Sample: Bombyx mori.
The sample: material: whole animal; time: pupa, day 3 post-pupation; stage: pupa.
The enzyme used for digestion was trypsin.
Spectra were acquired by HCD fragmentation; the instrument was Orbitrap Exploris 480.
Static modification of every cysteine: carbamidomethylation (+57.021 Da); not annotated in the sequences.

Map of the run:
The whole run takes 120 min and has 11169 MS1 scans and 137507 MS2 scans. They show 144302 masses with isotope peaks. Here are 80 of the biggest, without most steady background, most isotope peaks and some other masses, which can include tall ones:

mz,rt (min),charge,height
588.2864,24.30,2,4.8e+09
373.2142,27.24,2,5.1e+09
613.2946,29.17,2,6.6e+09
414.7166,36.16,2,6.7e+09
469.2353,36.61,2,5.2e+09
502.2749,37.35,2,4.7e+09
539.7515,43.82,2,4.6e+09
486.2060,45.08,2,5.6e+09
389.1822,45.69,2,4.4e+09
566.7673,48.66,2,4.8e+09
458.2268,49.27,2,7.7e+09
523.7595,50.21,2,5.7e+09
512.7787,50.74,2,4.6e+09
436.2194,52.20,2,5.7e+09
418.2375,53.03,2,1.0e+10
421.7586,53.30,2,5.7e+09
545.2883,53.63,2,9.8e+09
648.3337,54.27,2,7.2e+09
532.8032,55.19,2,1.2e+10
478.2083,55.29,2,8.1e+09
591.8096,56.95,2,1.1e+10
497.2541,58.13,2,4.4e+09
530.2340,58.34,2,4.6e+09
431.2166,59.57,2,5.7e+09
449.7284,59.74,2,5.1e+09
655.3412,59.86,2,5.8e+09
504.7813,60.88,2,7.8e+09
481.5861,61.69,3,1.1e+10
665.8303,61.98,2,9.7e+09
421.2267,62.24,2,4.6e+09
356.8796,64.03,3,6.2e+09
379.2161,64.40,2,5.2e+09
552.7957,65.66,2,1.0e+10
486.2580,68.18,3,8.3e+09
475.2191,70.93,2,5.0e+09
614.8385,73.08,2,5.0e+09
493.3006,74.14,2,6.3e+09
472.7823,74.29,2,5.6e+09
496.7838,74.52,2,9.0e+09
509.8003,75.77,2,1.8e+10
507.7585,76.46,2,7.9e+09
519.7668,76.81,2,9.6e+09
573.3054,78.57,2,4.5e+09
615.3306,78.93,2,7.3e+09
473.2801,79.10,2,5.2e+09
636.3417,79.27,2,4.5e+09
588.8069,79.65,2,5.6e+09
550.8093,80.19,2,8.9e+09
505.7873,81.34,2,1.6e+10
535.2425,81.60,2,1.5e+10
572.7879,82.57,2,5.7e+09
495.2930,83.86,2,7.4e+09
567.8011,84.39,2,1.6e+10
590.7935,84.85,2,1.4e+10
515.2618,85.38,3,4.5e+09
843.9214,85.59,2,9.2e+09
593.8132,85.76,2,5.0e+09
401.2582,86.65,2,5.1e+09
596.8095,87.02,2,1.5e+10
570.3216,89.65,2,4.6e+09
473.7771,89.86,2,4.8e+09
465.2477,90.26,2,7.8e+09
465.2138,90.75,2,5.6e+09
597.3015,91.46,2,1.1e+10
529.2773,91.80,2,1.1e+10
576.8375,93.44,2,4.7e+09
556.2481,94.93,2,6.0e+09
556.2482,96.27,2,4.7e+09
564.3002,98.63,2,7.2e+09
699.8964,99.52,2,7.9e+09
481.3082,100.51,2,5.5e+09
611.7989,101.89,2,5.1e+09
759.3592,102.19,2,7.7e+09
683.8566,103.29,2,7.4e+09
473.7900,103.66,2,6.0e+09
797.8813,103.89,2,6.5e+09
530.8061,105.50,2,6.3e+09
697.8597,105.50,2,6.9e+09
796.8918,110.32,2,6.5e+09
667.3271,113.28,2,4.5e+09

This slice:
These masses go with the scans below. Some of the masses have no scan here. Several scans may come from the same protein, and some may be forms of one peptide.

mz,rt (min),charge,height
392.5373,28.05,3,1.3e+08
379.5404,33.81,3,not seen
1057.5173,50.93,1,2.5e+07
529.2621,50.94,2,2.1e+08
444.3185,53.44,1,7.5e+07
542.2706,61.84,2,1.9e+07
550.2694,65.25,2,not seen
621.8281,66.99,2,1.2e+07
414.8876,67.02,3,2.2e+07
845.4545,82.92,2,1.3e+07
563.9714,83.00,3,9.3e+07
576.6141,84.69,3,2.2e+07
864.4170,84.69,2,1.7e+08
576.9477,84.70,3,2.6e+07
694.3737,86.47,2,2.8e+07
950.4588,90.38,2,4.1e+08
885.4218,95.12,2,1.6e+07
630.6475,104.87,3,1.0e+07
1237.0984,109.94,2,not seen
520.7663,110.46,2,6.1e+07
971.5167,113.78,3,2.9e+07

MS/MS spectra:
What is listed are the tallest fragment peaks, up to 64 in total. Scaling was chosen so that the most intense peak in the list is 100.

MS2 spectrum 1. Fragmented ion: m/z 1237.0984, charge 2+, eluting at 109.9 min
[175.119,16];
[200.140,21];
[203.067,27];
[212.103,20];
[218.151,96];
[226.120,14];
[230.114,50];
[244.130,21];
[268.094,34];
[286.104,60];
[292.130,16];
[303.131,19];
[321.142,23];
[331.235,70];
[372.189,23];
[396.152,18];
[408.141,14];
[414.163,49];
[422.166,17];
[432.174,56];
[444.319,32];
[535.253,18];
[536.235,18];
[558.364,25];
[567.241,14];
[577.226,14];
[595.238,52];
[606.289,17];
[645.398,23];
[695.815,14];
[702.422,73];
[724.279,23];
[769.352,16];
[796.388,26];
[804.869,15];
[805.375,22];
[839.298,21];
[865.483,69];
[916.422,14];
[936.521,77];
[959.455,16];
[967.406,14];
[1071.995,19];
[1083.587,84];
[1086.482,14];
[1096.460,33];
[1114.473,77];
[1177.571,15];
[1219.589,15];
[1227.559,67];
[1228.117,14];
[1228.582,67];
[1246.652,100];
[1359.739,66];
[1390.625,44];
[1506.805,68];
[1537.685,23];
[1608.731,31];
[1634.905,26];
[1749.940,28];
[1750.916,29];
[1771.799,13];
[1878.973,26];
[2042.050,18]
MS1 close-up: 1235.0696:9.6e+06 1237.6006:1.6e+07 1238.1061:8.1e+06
Fragment matches: 218.151 y2 +AK, 331.235 y3 +L, 444.319 y4 +L, 558.364 y5 +N, 645.398 y6 +S, 702.422 y7 +G, 865.483 y8 +Y, 936.521 y9 +A, 1083.587 y10 +F, 1246.652 y11 +Y, 1359.739 y12 +L, 1506.805 y13 +F, 1634.905 y14 +K, 1749.940 y15 +D, 1878.973 y16 +E, 2042.050 y17 +Y, 203.067 b2 +DS, 432.174 b4 +TQ, 595.238 b5 +Y, 724.279 b6 +E, 967.406 b8 +DK, 1114.473 b9 +F, 1227.559 b10 +L, 1390.625 b11 +Y, 695.815 b11^2+, 1537.685 b12 +F, 769.352 b12^2+, 1608.731 b13 +A, 804.869 b13^2+, 1771.799 b14 +Y, 1071.995 b18^2+, 200.140 y2-H2O, 286.104 b3-H2O, 414.163 b4-H2O, 577.226 b5-H2O, 1096.460 b9-H2O, 567.241 a5, 1086.482 a9, 1228.582 precursor-NH3^2+, 212.103 int. TQ-H2O, 230.114 int. TQ, 244.130 int. DK, 292.130 int. QY, 372.189 int. GSNL, 408.141 int. YED, 422.166 int. YGSN, 536.235 int. YEDK, 805.375 b13^2+ M+1
Peptide candidates:
  DSTQYEDKFLYFAYGSNLLAK, probability 99%

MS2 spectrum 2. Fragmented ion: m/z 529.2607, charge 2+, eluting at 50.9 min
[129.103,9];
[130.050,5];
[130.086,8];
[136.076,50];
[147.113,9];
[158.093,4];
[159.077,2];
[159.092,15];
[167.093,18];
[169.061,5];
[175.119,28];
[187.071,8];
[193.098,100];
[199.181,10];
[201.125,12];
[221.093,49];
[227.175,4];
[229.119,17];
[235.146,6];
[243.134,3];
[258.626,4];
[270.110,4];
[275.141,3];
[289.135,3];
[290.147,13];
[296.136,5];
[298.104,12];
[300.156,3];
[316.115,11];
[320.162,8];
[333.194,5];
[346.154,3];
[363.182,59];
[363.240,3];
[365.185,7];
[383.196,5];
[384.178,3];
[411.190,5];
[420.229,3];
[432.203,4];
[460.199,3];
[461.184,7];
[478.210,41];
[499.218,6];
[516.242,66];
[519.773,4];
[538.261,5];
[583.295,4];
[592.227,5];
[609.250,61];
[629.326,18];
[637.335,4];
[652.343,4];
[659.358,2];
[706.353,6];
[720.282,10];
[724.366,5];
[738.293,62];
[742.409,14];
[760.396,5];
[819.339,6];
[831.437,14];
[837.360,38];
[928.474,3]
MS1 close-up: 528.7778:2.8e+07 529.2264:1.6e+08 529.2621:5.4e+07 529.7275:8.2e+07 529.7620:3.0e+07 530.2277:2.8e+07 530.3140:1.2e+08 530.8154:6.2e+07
Fragment matches: 175.119 y1 +R, 290.147 y2 +D, 516.242 y4 +PE, 258.626 y4^2+, 629.326 y5 +L, 742.409 y6 +L, 928.474 y8 +GE, 187.071 b2 +EG, 316.115 b3 +E, 158.093 y1-NH3, 499.218 y4-NH3, 169.061 b2-H2O, 298.104 b3-H2O, 411.190 b4-H2O, 159.077 a2, 300.156 int. GEL
Peptide candidates:
  EGELLPEDR, probability 99%

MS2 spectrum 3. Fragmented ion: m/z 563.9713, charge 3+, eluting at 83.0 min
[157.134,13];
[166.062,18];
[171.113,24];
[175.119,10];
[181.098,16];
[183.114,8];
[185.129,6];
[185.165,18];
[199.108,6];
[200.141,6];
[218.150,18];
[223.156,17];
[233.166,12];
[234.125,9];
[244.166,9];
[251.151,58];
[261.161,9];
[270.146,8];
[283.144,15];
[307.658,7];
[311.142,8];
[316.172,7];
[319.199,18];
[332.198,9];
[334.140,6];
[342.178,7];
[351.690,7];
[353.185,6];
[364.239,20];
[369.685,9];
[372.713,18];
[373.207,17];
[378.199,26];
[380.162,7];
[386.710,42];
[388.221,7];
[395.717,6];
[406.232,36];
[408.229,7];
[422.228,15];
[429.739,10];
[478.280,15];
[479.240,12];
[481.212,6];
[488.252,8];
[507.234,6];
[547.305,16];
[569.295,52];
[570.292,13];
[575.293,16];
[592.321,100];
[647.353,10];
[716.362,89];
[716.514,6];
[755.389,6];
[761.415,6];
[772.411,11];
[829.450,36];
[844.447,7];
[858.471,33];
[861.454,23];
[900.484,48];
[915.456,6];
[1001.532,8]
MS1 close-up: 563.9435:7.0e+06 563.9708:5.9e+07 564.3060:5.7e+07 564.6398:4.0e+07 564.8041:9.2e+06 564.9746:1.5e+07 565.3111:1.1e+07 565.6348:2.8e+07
Fragment matches: 218.150 y2 +AK, 319.199 y3 +T, 406.232 y4 +S, 569.295 y5 +Y, 716.362 y6 +F, 829.450 y7 +I, 900.484 y8 +A, 1001.532 y9 +T, 251.151 b2 +IH, 364.239 b3 +I, 478.280 b4 +N, 592.321 b5 +N, 395.717 b7^2+ +PT, 861.454 b8 +A, 772.411 b14^2+, 200.141 y2-H2O, 388.221 y4-H2O, 575.293 b5-NH3, 386.710 b7-H2O^2+, 844.447 b8-NH3, 422.228 b8-H2O^2+, 223.156 a2, 157.134 int. AI-CO, 171.113 int. PT-CO, 181.098 int. PT-H2O, 185.129 int. AI, 199.108 int. PT, 233.166 int. IF-CO, 261.161 int. IF, 270.146 int. PTA, 283.144 int. FY-CO, 311.142 int. FY, 332.198 int. AIF, 342.178 int. INN, 479.240 int. HINN
Peptide candidates:
  IHINNPTAIFYSTAK, probability 99%

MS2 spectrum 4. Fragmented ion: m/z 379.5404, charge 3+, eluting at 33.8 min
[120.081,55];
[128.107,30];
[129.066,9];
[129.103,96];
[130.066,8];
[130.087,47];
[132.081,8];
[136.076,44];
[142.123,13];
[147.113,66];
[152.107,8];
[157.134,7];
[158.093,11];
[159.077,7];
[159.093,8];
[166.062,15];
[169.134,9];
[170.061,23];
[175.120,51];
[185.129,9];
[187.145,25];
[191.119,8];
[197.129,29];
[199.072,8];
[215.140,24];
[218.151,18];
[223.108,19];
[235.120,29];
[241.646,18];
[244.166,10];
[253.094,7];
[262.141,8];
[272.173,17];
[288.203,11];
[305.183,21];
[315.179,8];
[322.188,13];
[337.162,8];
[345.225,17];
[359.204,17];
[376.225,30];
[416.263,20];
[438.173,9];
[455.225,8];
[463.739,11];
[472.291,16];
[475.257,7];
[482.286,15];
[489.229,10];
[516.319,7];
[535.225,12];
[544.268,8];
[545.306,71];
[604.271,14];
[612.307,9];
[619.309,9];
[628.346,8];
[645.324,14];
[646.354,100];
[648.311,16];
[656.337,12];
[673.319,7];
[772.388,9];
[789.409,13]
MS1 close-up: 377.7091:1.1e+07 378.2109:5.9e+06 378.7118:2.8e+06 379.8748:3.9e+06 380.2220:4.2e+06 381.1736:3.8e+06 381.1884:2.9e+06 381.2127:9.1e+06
Fragment matches: 147.113 y1 +K, 218.151 y2 +A, 305.183 y3 +S, 789.409 y8, 463.739 y9^2+ +H, 648.311 b6, 129.103 y1-H2O, 130.087 y1-NH3, 772.388 y8-NH3, 455.225 y9-NH3^2+
Peptide candidates:
  IPHN[+0.9840]GQIASAK, probability 90%

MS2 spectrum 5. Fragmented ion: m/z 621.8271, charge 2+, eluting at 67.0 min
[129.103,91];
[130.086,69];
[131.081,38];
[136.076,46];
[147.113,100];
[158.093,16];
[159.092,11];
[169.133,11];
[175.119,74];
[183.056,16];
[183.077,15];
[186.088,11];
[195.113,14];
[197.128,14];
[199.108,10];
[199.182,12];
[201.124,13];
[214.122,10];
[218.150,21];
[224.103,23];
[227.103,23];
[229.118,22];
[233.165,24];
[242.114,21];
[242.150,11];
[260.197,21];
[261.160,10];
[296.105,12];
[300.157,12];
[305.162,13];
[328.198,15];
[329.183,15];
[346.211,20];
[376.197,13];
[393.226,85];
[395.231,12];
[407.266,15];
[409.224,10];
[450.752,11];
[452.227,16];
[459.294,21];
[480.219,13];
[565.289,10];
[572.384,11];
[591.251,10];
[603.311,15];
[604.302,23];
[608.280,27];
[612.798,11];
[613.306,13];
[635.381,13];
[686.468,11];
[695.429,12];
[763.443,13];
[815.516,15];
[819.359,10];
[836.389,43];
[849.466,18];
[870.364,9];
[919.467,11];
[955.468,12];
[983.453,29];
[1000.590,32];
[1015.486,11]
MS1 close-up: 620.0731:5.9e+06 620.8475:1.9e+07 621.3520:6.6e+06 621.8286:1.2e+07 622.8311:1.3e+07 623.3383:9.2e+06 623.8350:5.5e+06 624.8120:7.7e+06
Fragment matches: 147.113 y1 +K, 260.197 y2 +I, 407.266 y3 +F, 635.381 y5 +LD, 763.443 y6 +Q, 450.752 y7^2+ +H, 565.289 y9^2+ +DN, 229.118 b2 +LD, 480.219 b4 +NH, 608.280 b5 +Q, 836.389 b7 +LD, 983.453 b8 +F, 129.103 y1-H2O, 130.086 y1-NH3, 591.251 b5-NH3, 819.359 b7-NH3, 201.124 a2, 452.227 a4, 955.468 a8, 613.306 precursor-NH3^2+
Peptide candidates:
  LDNHQLDFIK, probability 99%

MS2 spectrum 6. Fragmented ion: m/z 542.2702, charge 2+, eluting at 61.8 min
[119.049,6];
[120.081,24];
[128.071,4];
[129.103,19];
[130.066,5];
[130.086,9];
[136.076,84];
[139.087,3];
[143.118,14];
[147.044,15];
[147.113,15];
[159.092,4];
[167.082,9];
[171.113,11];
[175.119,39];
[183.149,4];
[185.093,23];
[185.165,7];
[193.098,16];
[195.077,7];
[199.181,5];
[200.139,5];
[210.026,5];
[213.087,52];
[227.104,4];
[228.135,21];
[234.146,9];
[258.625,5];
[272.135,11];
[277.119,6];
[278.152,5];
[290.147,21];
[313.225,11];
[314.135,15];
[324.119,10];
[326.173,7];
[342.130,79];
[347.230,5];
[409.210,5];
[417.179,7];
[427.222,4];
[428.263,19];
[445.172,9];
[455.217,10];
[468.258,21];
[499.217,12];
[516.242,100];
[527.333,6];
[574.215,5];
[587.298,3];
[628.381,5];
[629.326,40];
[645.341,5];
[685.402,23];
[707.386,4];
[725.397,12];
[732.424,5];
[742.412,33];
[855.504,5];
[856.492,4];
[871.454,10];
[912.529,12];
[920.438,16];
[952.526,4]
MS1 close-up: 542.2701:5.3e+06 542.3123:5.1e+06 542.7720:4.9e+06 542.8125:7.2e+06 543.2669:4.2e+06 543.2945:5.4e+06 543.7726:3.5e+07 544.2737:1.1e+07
Relative to scan 2, the neutral mass is about 26.02 Da heavier. The peaks in common include scan 2's y1, y2, y4, y4^2+, y5 and y6. Shifted by that mass: that scan's b2 to 213.087, b3 to 342.130.
Fragment matches: 175.119 y1 +R, 290.147 y2 +D, 516.242 y4 +PE, 258.625 y4^2+, 629.326 y5 +L, 742.412 y6 +L, 871.454 y7 +E, 213.087 b2 +[+26.0157]-EG, 342.130 b3 +E, 455.217 b4 +L, 272.135 y2-H2O, 499.217 y4-NH3, 427.222 y7-H2O^2+, 195.077 b2-H2O, 324.119 b3-H2O, 128.071 a1, 185.093 a2, 314.135 a3, 227.104 int. PE
Peptide candidates:
  [+26.0157]-EGELLPEDR, probability 90%

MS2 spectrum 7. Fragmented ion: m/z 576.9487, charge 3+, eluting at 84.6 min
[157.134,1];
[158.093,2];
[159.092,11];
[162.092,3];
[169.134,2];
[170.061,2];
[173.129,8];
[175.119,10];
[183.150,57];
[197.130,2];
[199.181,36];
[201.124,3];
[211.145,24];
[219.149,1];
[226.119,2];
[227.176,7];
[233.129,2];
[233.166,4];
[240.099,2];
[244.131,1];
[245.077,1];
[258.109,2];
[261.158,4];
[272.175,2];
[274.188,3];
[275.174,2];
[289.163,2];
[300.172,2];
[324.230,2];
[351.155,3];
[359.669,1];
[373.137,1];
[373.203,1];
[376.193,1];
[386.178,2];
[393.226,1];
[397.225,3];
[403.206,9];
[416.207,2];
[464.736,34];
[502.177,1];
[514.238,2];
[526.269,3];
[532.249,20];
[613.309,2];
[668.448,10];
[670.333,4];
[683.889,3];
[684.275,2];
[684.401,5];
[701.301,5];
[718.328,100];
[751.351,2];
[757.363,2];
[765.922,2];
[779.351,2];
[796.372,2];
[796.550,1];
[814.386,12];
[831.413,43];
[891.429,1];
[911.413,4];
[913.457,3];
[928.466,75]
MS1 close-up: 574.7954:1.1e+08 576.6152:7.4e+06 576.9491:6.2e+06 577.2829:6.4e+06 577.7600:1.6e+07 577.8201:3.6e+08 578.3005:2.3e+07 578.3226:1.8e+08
Fragment matches: 175.119 y1 +R, 393.226 y3 +FA, 613.309 y5 +GY, 670.333 y6 +G, 757.363 y7 +S, 814.386 y8 +G, 913.457 y9 +V, 201.124 b2 +SL, 158.093 y1-NH3, 796.372 y8-H2O, 173.129 a2
Peptide candidates:
  SLDEQELVGSGGYFAR as its M+1 isotope, probability 90%

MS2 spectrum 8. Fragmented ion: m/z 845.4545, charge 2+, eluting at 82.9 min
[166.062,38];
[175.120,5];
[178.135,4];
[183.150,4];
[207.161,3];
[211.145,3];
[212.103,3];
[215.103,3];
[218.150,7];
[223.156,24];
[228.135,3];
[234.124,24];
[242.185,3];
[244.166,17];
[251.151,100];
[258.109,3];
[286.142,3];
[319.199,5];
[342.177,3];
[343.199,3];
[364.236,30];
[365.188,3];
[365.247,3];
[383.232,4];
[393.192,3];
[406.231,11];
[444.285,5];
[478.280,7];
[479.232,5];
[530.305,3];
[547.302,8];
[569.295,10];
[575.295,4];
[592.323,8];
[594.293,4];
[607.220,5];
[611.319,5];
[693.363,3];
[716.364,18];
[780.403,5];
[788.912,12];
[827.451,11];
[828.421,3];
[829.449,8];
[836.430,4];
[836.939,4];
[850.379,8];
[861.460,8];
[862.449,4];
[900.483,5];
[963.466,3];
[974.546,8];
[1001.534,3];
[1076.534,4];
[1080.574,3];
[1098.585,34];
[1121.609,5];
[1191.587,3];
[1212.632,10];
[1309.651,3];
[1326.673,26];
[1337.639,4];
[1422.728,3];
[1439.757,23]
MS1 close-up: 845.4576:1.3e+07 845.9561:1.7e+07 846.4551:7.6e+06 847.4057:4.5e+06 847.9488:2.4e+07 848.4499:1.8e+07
The same neutral mass as scan 3, in a different charge state and at about the same time. The peaks in common include scan 3's y2, y3, y4, y5, y6, y7, y8 and y9.
Fragment matches: 218.150 y2 +AK, 319.199 y3 +T, 406.231 y4 +S, 569.295 y5 +Y, 716.364 y6 +F, 829.449 y7 +I, 900.483 y8 +A, 1001.534 y9 +T, 1098.585 y10 +P, 1212.632 y11 +N, 1326.673 y12 +N, 1439.757 y13 +I, 788.912 y14^2+ +H, 251.151 b2 +IH, 364.236 b3 +I, 478.280 b4 +N, 592.323 b5 +N, 861.460 b8 +PTA, 974.546 b9 +I, 1121.609 b10 +F, 1080.574 y10-H2O, 1309.651 y12-NH3, 1422.728 y13-NH3, 780.403 y14-NH3^2+, 575.295 b5-NH3, 223.156 a2, 836.939 precursor-NH3^2+, 212.103 int. NP, 228.135 int. IN, 342.177 int. INN, 383.232 int. PTAI, 693.363 int. PTAIFY
Peptide candidates:
  IHINNPTAIFYSTAK, probability 99%

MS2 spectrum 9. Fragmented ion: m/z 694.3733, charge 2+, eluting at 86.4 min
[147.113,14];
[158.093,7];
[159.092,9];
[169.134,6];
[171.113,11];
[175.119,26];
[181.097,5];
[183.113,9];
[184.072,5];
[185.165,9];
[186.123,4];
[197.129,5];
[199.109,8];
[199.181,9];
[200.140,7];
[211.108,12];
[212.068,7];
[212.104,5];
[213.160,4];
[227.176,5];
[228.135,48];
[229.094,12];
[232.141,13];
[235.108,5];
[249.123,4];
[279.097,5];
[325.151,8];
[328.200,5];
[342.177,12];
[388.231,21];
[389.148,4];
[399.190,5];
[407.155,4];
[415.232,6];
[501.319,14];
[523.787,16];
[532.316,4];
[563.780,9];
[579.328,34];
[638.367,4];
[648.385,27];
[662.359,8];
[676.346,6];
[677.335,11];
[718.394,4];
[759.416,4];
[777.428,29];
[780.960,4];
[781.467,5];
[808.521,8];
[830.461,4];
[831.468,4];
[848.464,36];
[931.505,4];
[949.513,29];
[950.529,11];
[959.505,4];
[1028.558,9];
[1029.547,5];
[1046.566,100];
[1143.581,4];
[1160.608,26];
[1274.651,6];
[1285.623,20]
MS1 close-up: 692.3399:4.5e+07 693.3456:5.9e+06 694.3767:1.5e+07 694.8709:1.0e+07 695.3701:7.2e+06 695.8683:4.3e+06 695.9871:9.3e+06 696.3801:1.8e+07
Fragment matches: 175.119 y1 +R, 232.141 y2 +G, 388.231 y4 +GV, 501.319 y5 +L, 648.385 y6 +F, 777.428 y7 +E, 848.464 y8 +A, 949.513 y9 +T, 1046.566 y10 +P, 523.787 y10^2+, 1160.608 y11 +N, 1274.651 y12 +N, 228.135 b2 +IN, 342.177 b3 +N, 158.093 y1-NH3, 759.416 y7-H2O, 830.461 y8-H2O, 931.505 y9-H2O, 1028.558 y10-H2O, 1029.547 y10-NH3, 1143.581 y11-NH3, 211.108 b2-NH3, 325.151 b3-NH3, 200.140 a2, 171.113 int. LG, 181.097 int. PT-H2O, 199.109 int. PT, 212.104 int. NP, 229.094 int. NN, 399.190 int. PTAE
Peptide candidates:
  INNPTAEFLGVGR, probability 99%

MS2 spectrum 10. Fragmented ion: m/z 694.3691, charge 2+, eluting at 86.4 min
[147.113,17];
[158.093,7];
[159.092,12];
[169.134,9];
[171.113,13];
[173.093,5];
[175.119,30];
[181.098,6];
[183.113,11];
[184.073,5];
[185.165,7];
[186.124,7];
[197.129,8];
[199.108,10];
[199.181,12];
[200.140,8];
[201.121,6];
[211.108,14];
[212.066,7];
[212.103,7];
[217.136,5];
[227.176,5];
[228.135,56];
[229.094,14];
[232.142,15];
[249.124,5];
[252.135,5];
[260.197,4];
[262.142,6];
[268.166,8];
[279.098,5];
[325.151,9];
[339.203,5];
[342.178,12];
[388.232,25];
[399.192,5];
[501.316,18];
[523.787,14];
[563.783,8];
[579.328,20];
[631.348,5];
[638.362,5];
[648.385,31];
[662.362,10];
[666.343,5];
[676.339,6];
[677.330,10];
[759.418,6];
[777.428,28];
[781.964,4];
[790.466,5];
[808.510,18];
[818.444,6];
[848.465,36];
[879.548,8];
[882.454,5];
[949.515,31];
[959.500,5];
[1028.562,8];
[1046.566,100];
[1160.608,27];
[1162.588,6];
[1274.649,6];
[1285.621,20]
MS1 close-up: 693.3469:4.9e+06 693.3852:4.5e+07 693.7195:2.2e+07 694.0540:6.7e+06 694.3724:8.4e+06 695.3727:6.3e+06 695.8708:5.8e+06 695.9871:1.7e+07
Same precursor as scan 9 and at about the same time. The peaks in common include that scan's y6, y7, y8, y9, y10, y10^2+, y11 and y12.
Fragment matches: 175.119 y1 +R, 232.142 y2 +G, 388.232 y4 +GV, 501.316 y5 +L, 648.385 y6 +F, 777.428 y7 +E, 848.465 y8 +A, 949.515 y9 +T, 1046.566 y10 +P, 523.787 y10^2+, 1160.608 y11 +N, 1274.649 y12 +N, 228.135 b2 +IN, 342.178 b3 +N, 158.093 y1-NH3, 759.418 y7-H2O, 1028.562 y10-H2O, 211.108 b2-NH3, 325.151 b3-NH3, 200.140 a2, 171.113 int. LG, 173.093 int. TA, 181.098 int. PT-H2O, 199.108 int. PT, 212.103 int. NP, 229.094 int. NN, 399.192 int. PTAE
Peptide candidates:
  INNPTAEFLGVGR, probability 99%

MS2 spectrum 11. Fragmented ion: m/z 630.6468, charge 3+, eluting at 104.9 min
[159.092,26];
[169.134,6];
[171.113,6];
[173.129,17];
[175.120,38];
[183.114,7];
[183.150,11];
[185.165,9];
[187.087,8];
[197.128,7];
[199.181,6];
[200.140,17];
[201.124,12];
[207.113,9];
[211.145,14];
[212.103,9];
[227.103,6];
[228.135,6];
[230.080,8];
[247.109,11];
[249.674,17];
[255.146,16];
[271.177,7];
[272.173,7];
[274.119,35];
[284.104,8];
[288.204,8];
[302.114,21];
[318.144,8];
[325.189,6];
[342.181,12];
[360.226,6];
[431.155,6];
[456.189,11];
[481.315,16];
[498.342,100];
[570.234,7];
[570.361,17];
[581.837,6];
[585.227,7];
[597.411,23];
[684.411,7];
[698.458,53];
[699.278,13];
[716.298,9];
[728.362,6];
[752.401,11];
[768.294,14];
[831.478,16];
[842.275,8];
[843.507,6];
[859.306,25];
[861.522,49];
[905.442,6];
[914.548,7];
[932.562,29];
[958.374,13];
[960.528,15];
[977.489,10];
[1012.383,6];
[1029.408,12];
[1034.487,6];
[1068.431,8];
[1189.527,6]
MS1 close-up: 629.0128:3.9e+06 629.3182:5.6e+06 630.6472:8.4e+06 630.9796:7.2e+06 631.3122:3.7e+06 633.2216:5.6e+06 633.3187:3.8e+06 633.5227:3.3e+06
Fragment matches: 175.120 y1 +R, 288.204 y2 +I, 498.342 y4 +PL, 249.674 y4^2+, 597.411 y5 +V, 698.458 y6 +T, 861.522 y7 +Y, 932.562 y8 +A, 212.103 b2 +NP, 570.234 b5 +GWD, 699.278 b6 +E, 859.306 b7 +C, 958.374 b8 +V, 1029.408 b9 +A, 271.177 y2-NH3, 481.315 y4-NH3, 843.507 y7-H2O, 914.548 y8-H2O, 842.275 b7-NH3, 1012.383 b9-NH3, 169.134 int. VP-CO, 171.113 int. VA, 173.129 int. TV-CO, 183.114 int. TV-H2O, 183.150 int. PL-CO, 197.128 int. VP, 201.124 int. TV, 211.145 int. PL, 274.119 int. WD-CO, 302.114 int. WD, 431.155 int. WDE, 456.189 int. PGWD, 159.092 W immonium
Peptide candidates:
  NPGWDECVAYTVPLIR, probability 99%

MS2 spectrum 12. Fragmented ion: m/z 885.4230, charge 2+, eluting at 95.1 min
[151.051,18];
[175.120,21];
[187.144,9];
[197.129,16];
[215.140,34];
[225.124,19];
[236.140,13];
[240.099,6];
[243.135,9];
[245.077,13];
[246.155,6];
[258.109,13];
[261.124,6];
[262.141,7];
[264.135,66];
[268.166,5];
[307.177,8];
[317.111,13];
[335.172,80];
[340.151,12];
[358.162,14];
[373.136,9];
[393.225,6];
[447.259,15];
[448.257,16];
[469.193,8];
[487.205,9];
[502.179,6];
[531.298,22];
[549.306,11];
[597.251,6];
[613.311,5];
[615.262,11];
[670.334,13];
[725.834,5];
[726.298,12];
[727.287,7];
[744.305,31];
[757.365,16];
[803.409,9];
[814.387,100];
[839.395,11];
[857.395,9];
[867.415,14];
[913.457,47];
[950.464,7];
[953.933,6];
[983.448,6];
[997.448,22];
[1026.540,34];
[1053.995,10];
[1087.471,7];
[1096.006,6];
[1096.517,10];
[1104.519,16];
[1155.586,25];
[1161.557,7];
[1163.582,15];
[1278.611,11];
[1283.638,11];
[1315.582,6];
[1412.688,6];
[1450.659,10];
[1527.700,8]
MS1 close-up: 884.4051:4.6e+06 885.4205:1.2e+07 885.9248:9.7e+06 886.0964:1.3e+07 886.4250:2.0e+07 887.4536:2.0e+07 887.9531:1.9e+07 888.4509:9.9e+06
Fragment matches: 175.120 y1 +R, 246.155 y2 +A, 393.225 y3 +F, 613.311 y5 +GY, 670.334 y6 +G, 757.365 y7 +S, 814.387 y8 +G, 913.457 y9 +V, 1026.540 y10 +L, 1155.586 y11 +E, 1283.638 y12 +Q, 1412.688 y13 +E, 1527.700 y14 +D, 243.135 b2 +[+42.0106]-SL, 358.162 b3 +D, 487.205 b4 +E, 615.262 b5 +Q, 744.305 b6 +E, 857.395 b7 +L, 225.124 b2-H2O, 340.151 b3-H2O, 469.193 b4-H2O, 597.251 b5-H2O, 726.298 b6-H2O, 727.287 b6-NH3, 215.140 a2, 240.099 int. EQ-H2O, 245.077 int. DE, 258.109 int. EQ, 373.136 int. DEQ, 502.179 int. DEQE
Peptide candidates:
  [+42.0106]-SLDEQELVGSGGYFAR, probability 70%

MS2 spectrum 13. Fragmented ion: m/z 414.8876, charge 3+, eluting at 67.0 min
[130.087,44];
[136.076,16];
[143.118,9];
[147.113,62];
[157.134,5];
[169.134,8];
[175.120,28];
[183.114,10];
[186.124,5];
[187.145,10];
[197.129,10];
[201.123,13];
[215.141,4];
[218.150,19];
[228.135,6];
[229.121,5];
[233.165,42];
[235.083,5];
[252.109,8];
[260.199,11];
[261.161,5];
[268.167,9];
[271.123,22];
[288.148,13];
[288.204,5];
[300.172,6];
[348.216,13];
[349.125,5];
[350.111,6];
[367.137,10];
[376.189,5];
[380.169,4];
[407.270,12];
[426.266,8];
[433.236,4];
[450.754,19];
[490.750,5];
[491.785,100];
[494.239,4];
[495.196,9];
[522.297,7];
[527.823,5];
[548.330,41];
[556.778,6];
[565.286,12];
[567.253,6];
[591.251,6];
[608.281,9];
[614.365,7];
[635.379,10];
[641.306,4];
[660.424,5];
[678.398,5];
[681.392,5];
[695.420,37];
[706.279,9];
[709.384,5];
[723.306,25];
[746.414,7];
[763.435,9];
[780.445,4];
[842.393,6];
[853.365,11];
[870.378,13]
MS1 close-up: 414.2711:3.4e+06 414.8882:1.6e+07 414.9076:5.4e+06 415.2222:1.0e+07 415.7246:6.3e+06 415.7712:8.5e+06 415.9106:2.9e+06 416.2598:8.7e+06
The same neutral mass as scan 5, at another charge and at about the same time. Shared peaks include scan 5's b5, y1, y2, y3, y5, y6, y7^2+ and y9^2+.
Fragment matches: 147.113 y1 +K, 260.199 y2 +I, 407.270 y3 +F, 522.297 y4 +D, 635.379 y5 +L, 763.435 y6 +Q, 450.754 y7^2+ +H, 565.286 y9^2+ +DN, 229.121 b2 +LD, 608.281 b5 +NHQ, 130.087 y1-NH3, 746.414 y6-NH3, 556.778 y9-NH3^2+, 591.251 b5-NH3, 201.123 a2, 367.137 int. DNH, 376.189 int. LDF, 380.169 int. NHQ, 494.239 int. HQLD, 495.196 int. DNHQ
Peptide candidates:
  LDNHQLDFIK, probability 99%

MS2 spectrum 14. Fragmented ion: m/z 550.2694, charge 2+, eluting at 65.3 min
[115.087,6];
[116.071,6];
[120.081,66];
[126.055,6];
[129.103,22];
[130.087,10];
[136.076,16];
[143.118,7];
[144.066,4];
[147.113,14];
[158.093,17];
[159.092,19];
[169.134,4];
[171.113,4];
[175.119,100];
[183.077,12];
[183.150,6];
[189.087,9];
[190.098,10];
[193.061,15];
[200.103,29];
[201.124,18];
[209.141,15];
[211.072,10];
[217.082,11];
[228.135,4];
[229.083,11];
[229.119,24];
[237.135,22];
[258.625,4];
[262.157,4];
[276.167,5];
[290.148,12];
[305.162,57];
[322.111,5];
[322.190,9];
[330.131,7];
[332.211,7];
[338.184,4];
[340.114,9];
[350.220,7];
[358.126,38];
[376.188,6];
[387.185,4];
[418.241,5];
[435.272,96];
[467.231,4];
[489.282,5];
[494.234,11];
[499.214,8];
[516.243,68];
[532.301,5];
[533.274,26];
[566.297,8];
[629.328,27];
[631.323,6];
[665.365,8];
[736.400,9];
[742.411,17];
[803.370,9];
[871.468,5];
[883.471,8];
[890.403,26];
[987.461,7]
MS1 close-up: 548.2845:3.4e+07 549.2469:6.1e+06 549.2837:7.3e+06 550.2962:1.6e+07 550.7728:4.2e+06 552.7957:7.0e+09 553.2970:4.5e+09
Against scan 2, this peptide measures about 42.02 Da heavier. Recurring here: that scan's y1, y2, y4, y4^2+, y5 and y6. Moved by the same mass: that scan's b2 to 229.083, b3 to 358.126.
Fragment matches: 175.119 y1 +R, 290.148 y2 +D, 516.243 y4 +PE, 258.625 y4^2+, 629.328 y5 +L, 742.411 y6 +L, 229.083 b2 +[+42.0106]-EG, 358.126 b3 +E, 158.093 y1-NH3, 499.214 y4-NH3, 211.072 b2-H2O, 340.114 b3-H2O, 144.066 a1, 330.131 a3
Peptide candidates:
  [+42.0106]-EGELLPEDR, probability 85%

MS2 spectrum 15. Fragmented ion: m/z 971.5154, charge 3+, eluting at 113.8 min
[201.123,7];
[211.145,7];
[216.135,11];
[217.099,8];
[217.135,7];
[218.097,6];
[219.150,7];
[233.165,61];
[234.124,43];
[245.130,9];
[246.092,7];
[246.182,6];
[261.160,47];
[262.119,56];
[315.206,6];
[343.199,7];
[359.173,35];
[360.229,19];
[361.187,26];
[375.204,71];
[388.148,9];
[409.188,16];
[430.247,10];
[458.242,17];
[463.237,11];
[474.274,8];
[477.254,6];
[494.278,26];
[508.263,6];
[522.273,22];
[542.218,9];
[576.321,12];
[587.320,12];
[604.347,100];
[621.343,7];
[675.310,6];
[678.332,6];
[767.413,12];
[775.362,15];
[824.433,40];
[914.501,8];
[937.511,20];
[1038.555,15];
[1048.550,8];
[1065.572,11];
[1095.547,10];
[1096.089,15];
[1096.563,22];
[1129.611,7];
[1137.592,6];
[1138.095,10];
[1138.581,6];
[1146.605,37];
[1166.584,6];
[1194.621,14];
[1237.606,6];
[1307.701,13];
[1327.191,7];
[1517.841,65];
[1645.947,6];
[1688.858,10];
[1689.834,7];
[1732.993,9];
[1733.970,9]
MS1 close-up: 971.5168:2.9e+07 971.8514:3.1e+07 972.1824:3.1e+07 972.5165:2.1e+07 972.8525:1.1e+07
Fragment matches: 246.182 y2 +VK, 360.229 y3 +N, 604.347 y5 +PF, 767.413 y6 +Y, 824.433 y7 +G, 937.511 y8 +L, 1065.572 y9 +Q, 1194.621 y10 +E, 1307.701 y11 +L, 1517.841 y13 +PI, 1645.947 y14 +K, 1732.993 y15 +S, 1038.555 y19^2+, 1096.089 y20^2+ +N[+0.9840], 1146.605 y21^2+ +T, 261.160 b2 +LF, 375.204 b3 +N, 522.273 b4 +F, 621.343 b5 +V, 343.199 y3-NH3, 587.320 y5-NH3, 1048.550 y9-NH3, 1137.592 y21-H2O^2+, 1138.095 y21-NH3^2+, 233.165 a2, 494.278 a4, 201.123 int. VT, 211.145 int. PI, 216.135 int. SK, 217.135 int. PF-CO, 234.124 int. FN-CO, 245.130 int. PF, 262.119 int. FN, 359.173 int. PFN, 361.187 int. NFV, 388.148 int. TN[+0.9840]GN, 409.188 int. FNF, 458.242 int. PFNV
Peptide candidates:
  LFNFVTN[+0.9840]GNTASKPILEQLGYPFNVK, probability 90%

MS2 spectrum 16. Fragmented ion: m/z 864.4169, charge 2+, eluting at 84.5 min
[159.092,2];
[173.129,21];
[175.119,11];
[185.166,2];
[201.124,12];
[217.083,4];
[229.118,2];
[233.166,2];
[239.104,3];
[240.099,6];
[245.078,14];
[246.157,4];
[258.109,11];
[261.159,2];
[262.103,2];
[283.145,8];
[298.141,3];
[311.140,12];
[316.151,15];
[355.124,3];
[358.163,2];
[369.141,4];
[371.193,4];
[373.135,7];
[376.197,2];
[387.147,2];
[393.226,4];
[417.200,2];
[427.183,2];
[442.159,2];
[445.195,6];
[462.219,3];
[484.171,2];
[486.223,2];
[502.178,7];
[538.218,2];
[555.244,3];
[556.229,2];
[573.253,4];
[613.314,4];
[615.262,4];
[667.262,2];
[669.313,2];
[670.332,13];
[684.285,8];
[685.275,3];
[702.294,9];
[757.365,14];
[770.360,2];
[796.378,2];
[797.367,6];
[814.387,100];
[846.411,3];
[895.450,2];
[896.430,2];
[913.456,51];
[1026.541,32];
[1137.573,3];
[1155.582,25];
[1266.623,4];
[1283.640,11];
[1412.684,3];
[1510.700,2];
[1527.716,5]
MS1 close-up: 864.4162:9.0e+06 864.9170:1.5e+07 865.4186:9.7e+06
Fragment matches: 175.119 y1 +R, 246.157 y2 +A, 393.226 y3 +F, 613.314 y5 +GY, 670.332 y6 +G, 757.365 y7 +S, 814.387 y8 +G, 913.456 y9 +V, 1026.541 y10 +L, 1155.582 y11 +E, 1283.640 y12 +Q, 1412.684 y13 +E, 1527.716 y14 +D, 201.124 b2 +SL, 316.151 b3 +D, 445.195 b4 +E, 573.253 b5 +Q, 702.294 b6 +E, 376.197 y3-NH3, 796.378 y8-H2O, 895.450 y9-H2O, 1137.573 y11-H2O, 1266.623 y12-NH3, 298.141 b3-H2O, 427.183 b4-H2O, 555.244 b5-H2O, 556.229 b5-NH3, 684.285 b6-H2O, 685.275 b6-NH3, 797.367 b7-H2O, 896.430 b8-H2O, 173.129 a2, 417.200 a4, 217.083 int. DE-CO, 229.118 int. LD, 240.099 int. EQ-H2O, 245.078 int. DE, 258.109 int. EQ, 283.145 int. YF-CO, 311.140 int. YF, 355.124 int. DEQ-H2O, 358.163 int. LDE, 371.193 int. QEL, 373.135 int. DEQ, 486.223 int. LDEQ, 502.178 int. DEQE
Peptide candidates:
  SLDEQELVGSGGYFAR, probability 99%

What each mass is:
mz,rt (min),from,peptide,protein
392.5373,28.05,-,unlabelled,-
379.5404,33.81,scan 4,IPHN[+0.9840]GQIASAK,gamma-glutamylcyclotransferase (A0A8R2LUS9)
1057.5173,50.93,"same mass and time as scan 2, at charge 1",EGELLPEDR,gamma-glutamylcyclotransferase (A0A8R2LUS9)
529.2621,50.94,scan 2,EGELLPEDR,gamma-glutamylcyclotransferase (A0A8R2LUS9)
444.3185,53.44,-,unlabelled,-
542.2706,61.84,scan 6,[+26.0157]-EGELLPEDR,gamma-glutamylcyclotransferase (A0A8R2LUS9)
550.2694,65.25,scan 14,[+42.0106]-EGELLPEDR,gamma-glutamylcyclotransferase (A0A8R2LUS9)
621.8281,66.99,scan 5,LDNHQLDFIK,gamma-glutamylcyclotransferase (A0A8R2LUS9)
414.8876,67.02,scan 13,LDNHQLDFIK,gamma-glutamylcyclotransferase (A0A8R2LUS9)
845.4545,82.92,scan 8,IHINNPTAIFYSTAK,gamma-glutamylcyclotransferase (A0A8R2LUS9)
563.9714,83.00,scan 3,IHINNPTAIFYSTAK,gamma-glutamylcyclotransferase (A0A8R2LUS9)
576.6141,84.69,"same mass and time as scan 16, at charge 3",SLDEQELVGSGGYFAR,gamma-glutamylcyclotransferase (A0A8R2LUS9)
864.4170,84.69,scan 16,SLDEQELVGSGGYFAR,gamma-glutamylcyclotransferase (A0A8R2LUS9)
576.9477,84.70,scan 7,SLDEQELVGSGGYFAR as its M+1 isotope,gamma-glutamylcyclotransferase (A0A8R2LUS9)
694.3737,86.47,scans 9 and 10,INNPTAEFLGVGR,gamma-glutamylcyclotransferase (A0A8R2LUS9)
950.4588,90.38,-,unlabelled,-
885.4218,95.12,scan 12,[+42.0106]-SLDEQELVGSGGYFAR (uncertain),"gamma-glutamylcyclotransferase (A0A8R2LUS9), if the peptide is right"
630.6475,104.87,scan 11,NPGWDECVAYTVPLIR,NIPSNAP domain-containing protein (A0A8R2M2P3)
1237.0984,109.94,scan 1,DSTQYEDKFLYFAYGSNLLAK,gamma-glutamylcyclotransferase (A0A8R2LUS9)
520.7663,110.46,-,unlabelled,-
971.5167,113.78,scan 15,LFNFVTN[+0.9840]GNTASKPILEQLGYPFNVK,gamma-glutamylcyclotransferase (A0A8R2LUS9)

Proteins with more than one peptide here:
- Scans 1, 2, 3, 4, 5, 6, 7, 8, 9, 10, 13, 14, 15 and 16: 8 peptides of gamma-glutamylcyclotransferase (A0A8R2LUS9). These scans cover residues 23-43, 45-59, 103-118, 146-154, 181-206, 577-599 and 714-724 of its 732 residues. Scan 12 may belong here too.